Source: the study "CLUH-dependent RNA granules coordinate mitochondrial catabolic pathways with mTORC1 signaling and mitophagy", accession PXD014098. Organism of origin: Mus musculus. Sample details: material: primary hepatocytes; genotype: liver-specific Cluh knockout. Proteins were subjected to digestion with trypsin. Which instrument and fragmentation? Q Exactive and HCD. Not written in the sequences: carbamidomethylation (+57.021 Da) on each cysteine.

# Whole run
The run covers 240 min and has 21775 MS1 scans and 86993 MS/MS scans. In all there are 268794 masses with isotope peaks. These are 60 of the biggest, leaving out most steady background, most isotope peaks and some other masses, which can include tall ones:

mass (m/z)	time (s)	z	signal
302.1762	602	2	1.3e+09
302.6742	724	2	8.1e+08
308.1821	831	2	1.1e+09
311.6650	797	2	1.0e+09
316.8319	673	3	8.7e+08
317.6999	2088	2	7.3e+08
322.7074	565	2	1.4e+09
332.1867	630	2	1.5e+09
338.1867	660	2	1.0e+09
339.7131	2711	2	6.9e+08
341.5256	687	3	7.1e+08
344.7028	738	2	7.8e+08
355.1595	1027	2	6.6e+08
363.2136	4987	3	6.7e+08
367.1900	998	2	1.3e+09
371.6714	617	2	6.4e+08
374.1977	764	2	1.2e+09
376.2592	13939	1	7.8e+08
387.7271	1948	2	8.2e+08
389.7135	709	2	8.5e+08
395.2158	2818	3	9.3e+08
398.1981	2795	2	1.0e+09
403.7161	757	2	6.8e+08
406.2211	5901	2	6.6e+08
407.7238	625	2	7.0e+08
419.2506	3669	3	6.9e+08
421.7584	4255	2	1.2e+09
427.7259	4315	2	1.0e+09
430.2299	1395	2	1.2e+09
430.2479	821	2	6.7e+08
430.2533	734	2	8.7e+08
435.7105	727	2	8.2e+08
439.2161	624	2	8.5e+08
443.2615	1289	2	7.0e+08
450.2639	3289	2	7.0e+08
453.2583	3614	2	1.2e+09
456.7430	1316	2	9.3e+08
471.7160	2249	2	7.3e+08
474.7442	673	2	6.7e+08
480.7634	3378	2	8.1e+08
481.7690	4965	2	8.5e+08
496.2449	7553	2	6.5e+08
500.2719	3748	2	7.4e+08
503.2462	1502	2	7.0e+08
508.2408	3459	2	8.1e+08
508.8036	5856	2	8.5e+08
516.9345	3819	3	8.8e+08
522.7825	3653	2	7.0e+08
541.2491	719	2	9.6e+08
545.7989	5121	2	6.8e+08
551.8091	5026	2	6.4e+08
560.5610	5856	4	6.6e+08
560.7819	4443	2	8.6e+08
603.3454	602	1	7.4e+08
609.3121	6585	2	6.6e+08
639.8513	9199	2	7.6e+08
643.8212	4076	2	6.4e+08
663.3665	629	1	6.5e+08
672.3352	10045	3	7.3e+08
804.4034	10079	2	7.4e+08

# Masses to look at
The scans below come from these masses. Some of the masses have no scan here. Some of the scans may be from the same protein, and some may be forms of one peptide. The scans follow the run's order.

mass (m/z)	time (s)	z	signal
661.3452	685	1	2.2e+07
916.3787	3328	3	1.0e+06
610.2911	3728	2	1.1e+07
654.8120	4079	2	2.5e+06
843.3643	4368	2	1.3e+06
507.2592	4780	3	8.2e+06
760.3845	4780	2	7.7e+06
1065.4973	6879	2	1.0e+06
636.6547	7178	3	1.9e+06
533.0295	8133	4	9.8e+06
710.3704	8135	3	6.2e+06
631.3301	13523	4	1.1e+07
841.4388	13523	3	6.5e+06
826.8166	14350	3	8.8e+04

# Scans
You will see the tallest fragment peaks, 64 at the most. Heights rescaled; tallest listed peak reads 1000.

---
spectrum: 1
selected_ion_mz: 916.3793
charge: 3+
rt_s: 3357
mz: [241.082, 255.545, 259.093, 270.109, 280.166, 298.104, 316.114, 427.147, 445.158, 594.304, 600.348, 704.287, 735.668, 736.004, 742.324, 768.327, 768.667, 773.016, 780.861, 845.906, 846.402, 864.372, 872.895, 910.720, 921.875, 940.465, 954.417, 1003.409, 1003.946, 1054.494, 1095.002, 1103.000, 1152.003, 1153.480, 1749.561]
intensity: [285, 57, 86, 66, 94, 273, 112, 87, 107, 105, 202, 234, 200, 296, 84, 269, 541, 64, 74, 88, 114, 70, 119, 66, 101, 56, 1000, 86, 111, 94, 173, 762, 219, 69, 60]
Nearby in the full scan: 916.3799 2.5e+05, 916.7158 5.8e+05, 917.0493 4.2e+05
What it could be: no reliable match

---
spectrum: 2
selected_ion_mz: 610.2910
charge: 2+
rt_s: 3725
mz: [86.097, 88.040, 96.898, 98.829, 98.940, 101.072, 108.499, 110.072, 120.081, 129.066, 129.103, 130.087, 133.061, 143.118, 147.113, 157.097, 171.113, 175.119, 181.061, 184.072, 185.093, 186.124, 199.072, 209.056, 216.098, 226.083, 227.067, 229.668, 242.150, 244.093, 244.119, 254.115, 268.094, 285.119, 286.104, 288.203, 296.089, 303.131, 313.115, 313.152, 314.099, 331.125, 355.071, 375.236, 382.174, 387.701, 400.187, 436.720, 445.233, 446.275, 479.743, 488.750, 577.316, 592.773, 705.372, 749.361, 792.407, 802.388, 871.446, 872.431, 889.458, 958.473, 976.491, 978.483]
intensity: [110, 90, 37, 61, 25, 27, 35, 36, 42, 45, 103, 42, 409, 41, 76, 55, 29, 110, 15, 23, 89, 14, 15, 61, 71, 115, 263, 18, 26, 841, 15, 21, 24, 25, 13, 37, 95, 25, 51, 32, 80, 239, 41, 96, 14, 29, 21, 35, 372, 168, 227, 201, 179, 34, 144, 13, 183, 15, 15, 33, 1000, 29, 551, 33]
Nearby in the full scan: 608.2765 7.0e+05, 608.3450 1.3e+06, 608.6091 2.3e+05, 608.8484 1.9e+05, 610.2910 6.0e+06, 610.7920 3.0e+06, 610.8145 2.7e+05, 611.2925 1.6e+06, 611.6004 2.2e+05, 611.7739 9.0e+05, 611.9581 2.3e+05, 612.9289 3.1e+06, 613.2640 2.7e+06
What it could be:
- DQSPSQMASLR: 99%
Protein: Heme oxygenase 1 (Hmox1, P14901)
Assigned peaks: y(8)+ 889.458, b(2)+ 244.093, y(9)+ 976.491, y(8)++ 445.233, b(2)-NH3+ 227.067, b(3)+ 331.125, y(9)-H2O++ 479.743, y(9)++ 488.750, y(7)+ 792.407, y(5)+ 577.316, y(4)+ 446.275, y(6)+ 705.372, b(2)-H2O+ 226.083, immonium L/I 86.097, y(1)+ 175.119, y(3)+ 375.236, a(1)+ 88.040, internal SP 185.093, b(3)-NH3+ 314.099, a(2)+ 216.098, internal SP-CO 157.097, b(3)-H2O+ 313.115, y(2)+ 288.203, y(8)-NH3++ 436.720, y(8)-NH3+ 872.431, internal QSP 313.152, y(9)-H2O+ 958.473, y(7)-H2O++ 387.701, immonium Q 101.072, a(3)+ 303.131, internal QSPS 400.187, y(8)-H2O+ 871.446

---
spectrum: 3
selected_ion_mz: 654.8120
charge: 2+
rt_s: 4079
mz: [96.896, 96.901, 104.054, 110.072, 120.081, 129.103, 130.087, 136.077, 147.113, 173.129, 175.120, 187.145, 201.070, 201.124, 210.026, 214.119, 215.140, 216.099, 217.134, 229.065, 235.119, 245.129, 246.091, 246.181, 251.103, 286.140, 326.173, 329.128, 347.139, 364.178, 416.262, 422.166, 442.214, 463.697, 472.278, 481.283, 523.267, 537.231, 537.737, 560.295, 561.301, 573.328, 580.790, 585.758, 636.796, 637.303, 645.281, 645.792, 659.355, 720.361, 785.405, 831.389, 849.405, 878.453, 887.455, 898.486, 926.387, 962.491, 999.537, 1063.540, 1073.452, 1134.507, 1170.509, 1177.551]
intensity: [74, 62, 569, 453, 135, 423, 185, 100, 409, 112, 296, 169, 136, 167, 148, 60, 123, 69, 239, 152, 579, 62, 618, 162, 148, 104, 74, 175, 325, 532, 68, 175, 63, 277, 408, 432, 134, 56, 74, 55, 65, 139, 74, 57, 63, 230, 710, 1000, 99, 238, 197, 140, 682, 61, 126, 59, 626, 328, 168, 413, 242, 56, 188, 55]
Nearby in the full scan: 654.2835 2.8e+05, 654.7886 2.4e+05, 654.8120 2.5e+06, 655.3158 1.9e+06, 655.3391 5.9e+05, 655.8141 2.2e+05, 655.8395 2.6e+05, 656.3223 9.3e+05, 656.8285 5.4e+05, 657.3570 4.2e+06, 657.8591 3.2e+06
What it could be:
- MNTLEM(+15.99)TPEVK: 99%
Protein: Heme oxygenase 1 (Hmox1, P14901)
Assigned peaks: y(7)+ 849.405, b(2)+ 246.091, immonium M 104.054, y(1)-H2O+ 129.103, y(9)+ 1063.540, y(1)+ 147.113, y(4)+ 472.278, y(8)+ 962.491, b(3)+ 347.139, y(6)+ 720.361, y(7)-CH4SO+ 785.405, y(1)-NH3+ 130.087, b(3)-H2O+ 329.128, y(9)-CH4SO+ 999.537, y(2)+ 246.181, b(2)-NH3+ 229.065, y(7)-H2O+ 831.389, y(5)+ 573.328, y(9)-H2O++ 523.267, internal PEV 326.173, b(4)-H2O+ 442.214, y(8)-CH4SO+ 898.486

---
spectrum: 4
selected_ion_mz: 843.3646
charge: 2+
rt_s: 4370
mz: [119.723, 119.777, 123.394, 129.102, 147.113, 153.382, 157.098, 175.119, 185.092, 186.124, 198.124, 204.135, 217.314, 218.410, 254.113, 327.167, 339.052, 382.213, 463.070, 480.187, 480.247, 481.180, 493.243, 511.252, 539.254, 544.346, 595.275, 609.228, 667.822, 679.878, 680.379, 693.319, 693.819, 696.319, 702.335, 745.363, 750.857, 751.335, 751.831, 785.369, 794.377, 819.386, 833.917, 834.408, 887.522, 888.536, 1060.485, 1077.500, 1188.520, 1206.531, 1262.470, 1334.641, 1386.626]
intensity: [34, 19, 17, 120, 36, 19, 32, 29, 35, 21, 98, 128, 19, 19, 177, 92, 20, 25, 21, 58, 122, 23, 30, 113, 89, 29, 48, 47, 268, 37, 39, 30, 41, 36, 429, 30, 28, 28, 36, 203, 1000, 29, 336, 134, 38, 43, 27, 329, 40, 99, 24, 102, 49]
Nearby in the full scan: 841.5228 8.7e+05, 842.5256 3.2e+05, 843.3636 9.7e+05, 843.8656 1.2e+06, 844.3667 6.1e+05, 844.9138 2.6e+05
What it could be: none found

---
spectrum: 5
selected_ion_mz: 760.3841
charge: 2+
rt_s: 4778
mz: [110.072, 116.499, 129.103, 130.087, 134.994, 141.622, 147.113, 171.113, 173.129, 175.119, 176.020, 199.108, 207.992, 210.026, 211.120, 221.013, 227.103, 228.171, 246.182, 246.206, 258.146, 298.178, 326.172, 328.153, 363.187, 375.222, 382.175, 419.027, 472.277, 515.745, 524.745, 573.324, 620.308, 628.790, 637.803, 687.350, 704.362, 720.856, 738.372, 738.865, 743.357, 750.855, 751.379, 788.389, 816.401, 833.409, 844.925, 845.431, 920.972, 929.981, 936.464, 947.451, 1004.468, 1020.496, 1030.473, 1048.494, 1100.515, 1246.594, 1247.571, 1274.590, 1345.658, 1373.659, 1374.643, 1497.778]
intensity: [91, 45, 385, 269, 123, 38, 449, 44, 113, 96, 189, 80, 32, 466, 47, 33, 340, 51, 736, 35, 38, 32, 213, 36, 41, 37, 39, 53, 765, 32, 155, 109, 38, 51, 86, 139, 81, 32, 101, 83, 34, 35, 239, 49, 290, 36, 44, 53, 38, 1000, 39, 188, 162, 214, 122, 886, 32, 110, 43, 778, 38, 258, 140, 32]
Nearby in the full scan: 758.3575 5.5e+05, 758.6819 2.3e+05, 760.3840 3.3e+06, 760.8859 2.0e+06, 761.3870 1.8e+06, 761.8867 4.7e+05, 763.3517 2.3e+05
Compared with scan 3, the neutral mass is about 211.14 Da heavier. Shared peaks include that scan's y(1)+, y(2)+, y(4)+ and y(5)+.
What it could be:
- ARMNTLEMTPEVK: 99%
Protein: Heme oxygenase 1 (Hmox1, P14901)
Assigned peaks: b(9)+ 1048.494, b(11)+ 1274.590, y(4)+ 472.277, y(2)+ 246.182, y(1)+ 147.113, y(1)-H2O+ 129.103, internal PE 227.103, b(7)+ 816.401, y(1)-NH3+ 130.087, b(12)+ 1373.659, parent-H2O++ 751.379, a(9)+ 1020.496, internal PEV 326.172, b(8)+ 947.451, b(9)++ 524.745, b(9)-H2O+ 1030.473, a(11)+ 1246.594, y(5)+ 573.324, b(11)++ 637.803, y(6)+ 704.362, internal TP 199.108, b(11)-H2O++ 628.790, y(2)-H2O+ 228.171, b(2)-NH3+ 211.120, internal TP-CO 171.113, a(12)+ 1345.658, y(3)+ 375.222, y(7)+ 833.409, internal TPE 328.153, b(9)-H2O++ 515.745

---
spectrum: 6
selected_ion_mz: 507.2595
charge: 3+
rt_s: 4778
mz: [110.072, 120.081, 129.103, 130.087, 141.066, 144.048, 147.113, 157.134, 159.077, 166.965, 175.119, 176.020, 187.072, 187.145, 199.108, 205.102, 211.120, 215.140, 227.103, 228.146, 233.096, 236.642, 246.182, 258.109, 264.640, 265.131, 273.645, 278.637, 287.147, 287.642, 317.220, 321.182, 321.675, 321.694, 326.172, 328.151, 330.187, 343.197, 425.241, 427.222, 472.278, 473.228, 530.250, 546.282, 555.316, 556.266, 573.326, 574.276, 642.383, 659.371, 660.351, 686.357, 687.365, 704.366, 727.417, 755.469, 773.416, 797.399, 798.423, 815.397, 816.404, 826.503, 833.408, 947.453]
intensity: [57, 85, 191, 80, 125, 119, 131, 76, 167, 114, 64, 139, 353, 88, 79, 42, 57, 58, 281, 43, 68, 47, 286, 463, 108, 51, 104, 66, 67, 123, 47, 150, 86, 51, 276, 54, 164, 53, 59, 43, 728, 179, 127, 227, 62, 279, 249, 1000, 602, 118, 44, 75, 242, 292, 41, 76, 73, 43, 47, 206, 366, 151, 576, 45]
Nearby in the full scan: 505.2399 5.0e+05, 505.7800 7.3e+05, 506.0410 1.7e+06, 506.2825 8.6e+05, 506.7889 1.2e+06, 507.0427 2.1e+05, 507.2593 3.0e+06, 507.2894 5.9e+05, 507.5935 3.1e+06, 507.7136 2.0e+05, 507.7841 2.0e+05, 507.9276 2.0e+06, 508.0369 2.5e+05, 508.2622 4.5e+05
Same neutral mass as scan 5, in a different charge state and at about the same time. Recurring here: that scan's b(7)+, b(8)+, y(1)+, y(2)+, y(4)+, y(5)+, y(6)+ and y(7)+.
What it could be:
- ARMNTLEMTPEVK: 99%
Protein: Heme oxygenase 1 (Hmox1, P14901)
Assigned peaks: b(5)+ 574.276, y(4)+ 472.278, y(7)+ 833.408, b(7)+ 816.404, y(6)+ 704.366, y(2)+ 246.182, internal PE 227.103, b(5)-H2O+ 556.266, internal PEV 326.172, y(5)+ 573.326, b(6)+ 687.365, a(5)+ 546.282, y(7)-H2O+ 815.397, y(1)-H2O+ 129.103, b(4)+ 473.228, y(1)+ 147.113, b(5)++ 287.642, a(6)+ 659.371, internal TL-CO 187.145, y(1)-NH3+ 130.087, internal TP 199.108, y(6)-H2O+ 686.357, internal MT 233.096, b(5)-H2O++ 278.637, y(5)-H2O+ 555.316, internal TL 215.140, b(2)-NH3+ 211.120, internal TPE 328.151, y(4)++ 236.642, b(8)+ 947.453, internal TPEV 427.222, b(2)+ 228.146, internal MT-CO 205.102

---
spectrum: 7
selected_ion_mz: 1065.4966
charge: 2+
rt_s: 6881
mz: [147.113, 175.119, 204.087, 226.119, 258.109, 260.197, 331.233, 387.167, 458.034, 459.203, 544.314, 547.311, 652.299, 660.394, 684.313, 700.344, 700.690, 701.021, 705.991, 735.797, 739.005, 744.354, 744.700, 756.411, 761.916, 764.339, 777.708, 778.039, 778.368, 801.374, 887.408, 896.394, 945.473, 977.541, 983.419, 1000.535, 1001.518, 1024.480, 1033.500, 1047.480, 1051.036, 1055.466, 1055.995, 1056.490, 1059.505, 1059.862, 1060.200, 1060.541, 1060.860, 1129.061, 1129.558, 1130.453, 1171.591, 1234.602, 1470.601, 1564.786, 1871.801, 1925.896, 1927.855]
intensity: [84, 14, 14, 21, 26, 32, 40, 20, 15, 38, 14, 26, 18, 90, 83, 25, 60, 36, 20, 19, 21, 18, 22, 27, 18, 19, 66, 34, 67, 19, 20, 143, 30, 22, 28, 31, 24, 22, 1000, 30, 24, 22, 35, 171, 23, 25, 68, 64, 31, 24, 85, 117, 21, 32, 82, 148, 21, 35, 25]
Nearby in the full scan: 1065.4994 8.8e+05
What it could be:
- (+42.01)-MERPQPDSM(+15.99)PQDLSEALK: 99%
Protein: Heme oxygenase 1 (Hmox1, P14901)
Assigned peaks: parent-CH4SO++ 1033.500, parent-H2O++ 1056.490, b(7)+ 896.394, b(9)+ 1130.453, y(6)+ 660.394, y(10)-H2O+ 1129.558, y(1)+ 147.113, b(5)+ 684.313, b(12)+ 1470.601, y(3)+ 331.233, b(3)+ 459.203, y(2)+ 260.197, y(11)+ 1234.602, y(9)+ 1000.535, b(8)+ 983.419, y(5)+ 547.311, b(6)-NH3+ 764.339, b(12)++ 735.797

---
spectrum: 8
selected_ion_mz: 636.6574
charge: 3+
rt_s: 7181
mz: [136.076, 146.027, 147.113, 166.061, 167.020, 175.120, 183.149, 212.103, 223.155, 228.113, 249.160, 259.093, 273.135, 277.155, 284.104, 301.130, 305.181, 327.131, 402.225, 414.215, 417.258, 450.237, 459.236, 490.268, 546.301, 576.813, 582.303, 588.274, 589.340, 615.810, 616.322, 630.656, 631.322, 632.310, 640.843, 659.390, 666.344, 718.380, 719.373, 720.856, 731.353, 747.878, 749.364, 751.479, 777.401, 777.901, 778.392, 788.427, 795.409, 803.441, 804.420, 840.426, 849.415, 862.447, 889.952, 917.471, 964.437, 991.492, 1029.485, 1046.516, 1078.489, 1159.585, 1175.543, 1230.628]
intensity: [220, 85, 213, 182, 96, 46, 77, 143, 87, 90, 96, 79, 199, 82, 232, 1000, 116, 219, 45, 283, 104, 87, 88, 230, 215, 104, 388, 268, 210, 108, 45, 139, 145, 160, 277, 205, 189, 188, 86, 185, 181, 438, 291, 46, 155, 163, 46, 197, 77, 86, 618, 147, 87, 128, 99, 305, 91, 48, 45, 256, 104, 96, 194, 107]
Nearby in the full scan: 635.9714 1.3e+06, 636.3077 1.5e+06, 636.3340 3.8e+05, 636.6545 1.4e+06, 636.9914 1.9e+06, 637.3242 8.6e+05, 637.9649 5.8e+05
What it could be:
- YHIYTALEEEIERNK: 99%
Protein: Heme oxygenase 1 (Hmox1, P14901)
Assigned peaks: b(2)+ 301.130, y(13)++ 804.420, y(12)++ 747.878, y(14)+++ 582.303, y(7)+ 917.471, b(6)+ 749.364, b(3)+ 414.215, y(8)+ 1046.516, immonium Y 136.076, y(4)+ 546.301, y(1)+ 147.113, y(5)+ 659.390, a(2)+ 273.135, y(6)+ 788.427, y(11)++ 666.344, b(6)-H2O+ 731.353, parent-H2O+++ 630.656, b(7)+ 862.447, y(10)+ 1230.628, y(3)+ 417.258, internal IY-CO 249.160, y(7)++ 459.236, y(7)-H2O++ 450.237, internal IY 277.155, internal EE 259.093, y(13)-H2O++ 795.409, b(8)+ 991.492, y(8)-NH3+ 1029.485

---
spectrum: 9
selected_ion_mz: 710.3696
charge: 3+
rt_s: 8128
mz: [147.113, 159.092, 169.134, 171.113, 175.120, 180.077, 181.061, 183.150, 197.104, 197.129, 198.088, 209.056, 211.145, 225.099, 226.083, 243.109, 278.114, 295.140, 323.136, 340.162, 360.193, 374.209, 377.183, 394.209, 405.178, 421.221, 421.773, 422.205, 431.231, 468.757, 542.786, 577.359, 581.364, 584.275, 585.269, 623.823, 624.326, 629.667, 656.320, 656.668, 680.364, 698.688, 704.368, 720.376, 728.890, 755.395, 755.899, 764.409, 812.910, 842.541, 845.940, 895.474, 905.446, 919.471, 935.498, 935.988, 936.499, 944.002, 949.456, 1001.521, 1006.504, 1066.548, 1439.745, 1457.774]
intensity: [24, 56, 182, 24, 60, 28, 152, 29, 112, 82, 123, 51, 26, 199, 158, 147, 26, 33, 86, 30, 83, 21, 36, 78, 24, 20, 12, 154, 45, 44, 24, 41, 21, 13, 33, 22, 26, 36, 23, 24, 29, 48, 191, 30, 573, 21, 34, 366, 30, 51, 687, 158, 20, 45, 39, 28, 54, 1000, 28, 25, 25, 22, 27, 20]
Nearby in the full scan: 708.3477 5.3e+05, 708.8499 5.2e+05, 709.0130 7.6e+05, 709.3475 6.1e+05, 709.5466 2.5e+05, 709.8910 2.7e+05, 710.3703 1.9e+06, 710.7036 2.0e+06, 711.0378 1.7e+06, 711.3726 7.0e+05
What it could be:
- QNPVYAPLYFPEELHRR: 99%
Protein: Heme oxygenase 1 (Hmox1, P14901)
Assigned peaks: y(15)++ 944.002, y(13)++ 845.940, y(11)++ 728.890, y(12)++ 764.409, b(2)-H2O+ 225.099, parent-H2O+++ 704.368, internal PV-CO 169.134, y(14)++ 895.474, b(2)-NH3+ 226.083, b(4)-NH3+ 422.205, b(2)+ 243.109, b(3)-NH3+ 323.136, internal PVY 360.193, internal PV 197.129, y(1)+ 175.120, y(7)+ 936.499, y(7)-NH3+ 919.471, internal PVYA 431.231, y(7)++ 468.757, y(15)+++ 629.667, y(12)-NH3++ 755.899, b(5)-NH3+ 585.269, y(11)-NH3++ 720.376, b(3)+ 340.162, internal PL-CO 183.150, y(10)++ 680.364, y(11)-NH3+ 1439.745, y(9)++ isotope 624.326, internal PL 211.145, y(8)-NH3+ 1066.548, y(9)++ 623.823, internal PLY 374.209, y(4)+ 581.364, b(4)-H2O+ 421.221

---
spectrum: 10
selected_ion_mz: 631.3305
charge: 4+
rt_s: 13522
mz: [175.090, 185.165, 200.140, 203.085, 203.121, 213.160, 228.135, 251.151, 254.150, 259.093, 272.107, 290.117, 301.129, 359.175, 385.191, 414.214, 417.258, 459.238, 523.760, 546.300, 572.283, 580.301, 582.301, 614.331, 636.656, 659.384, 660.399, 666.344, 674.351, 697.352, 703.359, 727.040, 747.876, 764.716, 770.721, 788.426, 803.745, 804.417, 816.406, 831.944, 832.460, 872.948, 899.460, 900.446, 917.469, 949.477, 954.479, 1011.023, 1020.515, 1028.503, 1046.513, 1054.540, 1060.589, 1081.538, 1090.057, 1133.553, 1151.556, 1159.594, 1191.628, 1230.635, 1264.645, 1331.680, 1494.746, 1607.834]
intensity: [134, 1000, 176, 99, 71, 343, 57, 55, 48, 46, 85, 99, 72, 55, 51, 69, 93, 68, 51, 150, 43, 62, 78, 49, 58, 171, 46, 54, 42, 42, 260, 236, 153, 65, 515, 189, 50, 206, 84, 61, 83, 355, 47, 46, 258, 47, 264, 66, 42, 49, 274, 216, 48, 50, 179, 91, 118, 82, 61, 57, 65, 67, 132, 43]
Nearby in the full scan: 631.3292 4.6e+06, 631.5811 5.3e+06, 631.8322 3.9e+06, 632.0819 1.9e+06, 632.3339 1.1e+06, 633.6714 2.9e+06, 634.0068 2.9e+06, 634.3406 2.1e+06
Relative to scan 8, the neutral mass is about 614.34 Da heavier. Shared peaks include that scan's y(7)+, y(7)++, y(8)+, y(10)+, y(11)++, y(12)++, y(13)++ and y(14)+++.
What it could be:
- LVMASLYHIYTALEEEIERNK: 99%
Protein: Heme oxygenase 1 (Hmox1, P14901)
Assigned peaks: a(2)+ 185.165, y(19)+++ 770.721, y(14)++ 872.948, b(2)+ 213.160, y(8)+ 1046.513, y(15)++ 954.479, y(17)+++ 703.359, y(7)+ 917.469, y(18)+++ 727.040, y(17)++ 1054.540, y(13)++ 804.417, y(6)+ 788.426, y(18)++ 1090.057, y(5)+ 659.384, y(12)++ 747.876, y(4)+ 546.300, internal MA-CO 175.090, y(12)+ 1494.746, internal MAS 290.117, internal MA 203.085, y(3)+ 417.258, internal MAS-H2O 272.107, y(9)+ 1159.594, y(14)+++ 582.301, internal YH 301.129, internal LYH 414.214, y(7)++ 459.238, y(11)+ 1331.680, y(16)++ 1011.023, y(9)++ 580.301, b(10)+ 1191.628, y(15)+++ 636.656, y(10)+ 1230.635, internal HI 251.151, y(11)++ 666.344, y(8)++ 523.760, y(18)-NH3++ 1081.538, y(20)+++ 803.745, y(8)-H2O+ 1028.503, y(7)-H2O+ 899.460, y(7)-NH3+ 900.446, internal EE 259.093, y(13)+ 1607.834, y(16)+++ 674.351

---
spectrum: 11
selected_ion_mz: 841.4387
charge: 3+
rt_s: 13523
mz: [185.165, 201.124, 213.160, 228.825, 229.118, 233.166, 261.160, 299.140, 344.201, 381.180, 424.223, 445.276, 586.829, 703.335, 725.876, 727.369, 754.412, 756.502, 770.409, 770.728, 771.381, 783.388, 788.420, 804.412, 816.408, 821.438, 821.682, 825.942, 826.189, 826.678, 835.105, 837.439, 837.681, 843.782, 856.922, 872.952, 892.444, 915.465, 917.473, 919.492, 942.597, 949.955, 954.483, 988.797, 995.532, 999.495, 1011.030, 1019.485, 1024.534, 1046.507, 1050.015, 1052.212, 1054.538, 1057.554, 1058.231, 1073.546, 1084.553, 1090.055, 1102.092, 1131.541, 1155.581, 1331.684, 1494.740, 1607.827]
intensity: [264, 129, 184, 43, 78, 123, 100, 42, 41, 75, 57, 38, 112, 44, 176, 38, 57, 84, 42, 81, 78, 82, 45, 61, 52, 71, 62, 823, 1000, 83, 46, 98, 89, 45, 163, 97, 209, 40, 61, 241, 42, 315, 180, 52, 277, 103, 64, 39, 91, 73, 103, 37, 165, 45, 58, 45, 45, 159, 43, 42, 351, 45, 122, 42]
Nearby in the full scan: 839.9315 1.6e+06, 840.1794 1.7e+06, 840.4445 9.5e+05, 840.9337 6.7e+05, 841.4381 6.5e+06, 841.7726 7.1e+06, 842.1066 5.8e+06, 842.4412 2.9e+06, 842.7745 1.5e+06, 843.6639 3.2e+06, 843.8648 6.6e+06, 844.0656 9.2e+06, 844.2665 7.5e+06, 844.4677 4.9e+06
Same neutral mass as scan 10, at another charge and at about the same time. Recurring here: that scan's y(12)+, y(13)+, y(13)++, y(14)++, y(15)++, y(16)++, y(17)++ and y(18)++.
What it could be:
- LVMASLYHIYTALEEEIERNK: 99%
Protein: Heme oxygenase 1 (Hmox1, P14901)
Assigned peaks: y(19)++ 1155.581, a(2)+ 185.165, b(2)+ 213.160, y(15)++ 954.483, y(17)++ 1054.538, y(18)++ 1090.055, y(12)+ 1494.740, y(2)+ 261.160, y(14)++ 872.952, y(8)+ 1046.507, y(16)++ 1011.030, y(7)+ 917.473, y(13)++ 804.412, y(11)+ 1331.684, y(6)+ 788.420, y(6)-H2O+ 770.409, y(13)+ 1607.827, b(3)+ 344.201, b(8)+ 915.465

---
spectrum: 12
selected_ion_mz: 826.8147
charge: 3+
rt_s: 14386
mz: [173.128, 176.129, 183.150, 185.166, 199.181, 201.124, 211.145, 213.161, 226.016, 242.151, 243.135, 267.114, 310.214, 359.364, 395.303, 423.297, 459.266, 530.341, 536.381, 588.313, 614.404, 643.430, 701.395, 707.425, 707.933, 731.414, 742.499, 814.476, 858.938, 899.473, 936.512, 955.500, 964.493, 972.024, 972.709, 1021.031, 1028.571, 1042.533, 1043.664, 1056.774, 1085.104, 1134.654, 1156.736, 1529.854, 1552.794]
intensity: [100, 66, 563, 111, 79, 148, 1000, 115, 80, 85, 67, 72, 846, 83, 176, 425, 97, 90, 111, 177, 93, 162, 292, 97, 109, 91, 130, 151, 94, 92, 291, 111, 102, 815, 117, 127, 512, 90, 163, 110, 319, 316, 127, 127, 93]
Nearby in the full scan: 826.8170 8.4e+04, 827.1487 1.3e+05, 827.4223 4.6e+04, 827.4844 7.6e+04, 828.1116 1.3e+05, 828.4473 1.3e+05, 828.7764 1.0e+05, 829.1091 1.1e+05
What it could be: no confident match

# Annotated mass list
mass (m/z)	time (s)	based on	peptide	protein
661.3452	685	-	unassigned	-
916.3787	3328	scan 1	unassigned	-
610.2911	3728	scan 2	DQSPSQMASLR	Hmox1
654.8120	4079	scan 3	MNTLEM(+15.99)TPEVK	Hmox1
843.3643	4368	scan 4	unassigned	-
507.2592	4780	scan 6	ARMNTLEMTPEVK	Hmox1
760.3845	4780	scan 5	ARMNTLEMTPEVK	Hmox1
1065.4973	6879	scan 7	(+42.01)-MERPQPDSM(+15.99)PQDLSEALK	Hmox1
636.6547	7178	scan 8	YHIYTALEEEIERNK	Hmox1
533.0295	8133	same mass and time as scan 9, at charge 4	QNPVYAPLYFPEELHRR	Hmox1
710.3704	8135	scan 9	QNPVYAPLYFPEELHRR	Hmox1
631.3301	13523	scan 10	LVMASLYHIYTALEEEIERNK	Hmox1
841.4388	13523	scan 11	LVMASLYHIYTALEEEIERNK	Hmox1
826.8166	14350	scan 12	unassigned	-

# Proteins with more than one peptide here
- Scans 2, 3, 5, 6, 7, 8, 9, 10 and 11: 7 peptides of Heme oxygenase 1 (Hmox1, P14901). These scans cover residues 1-18, 49-86, 184-196 and 227-237 of its 289 residues.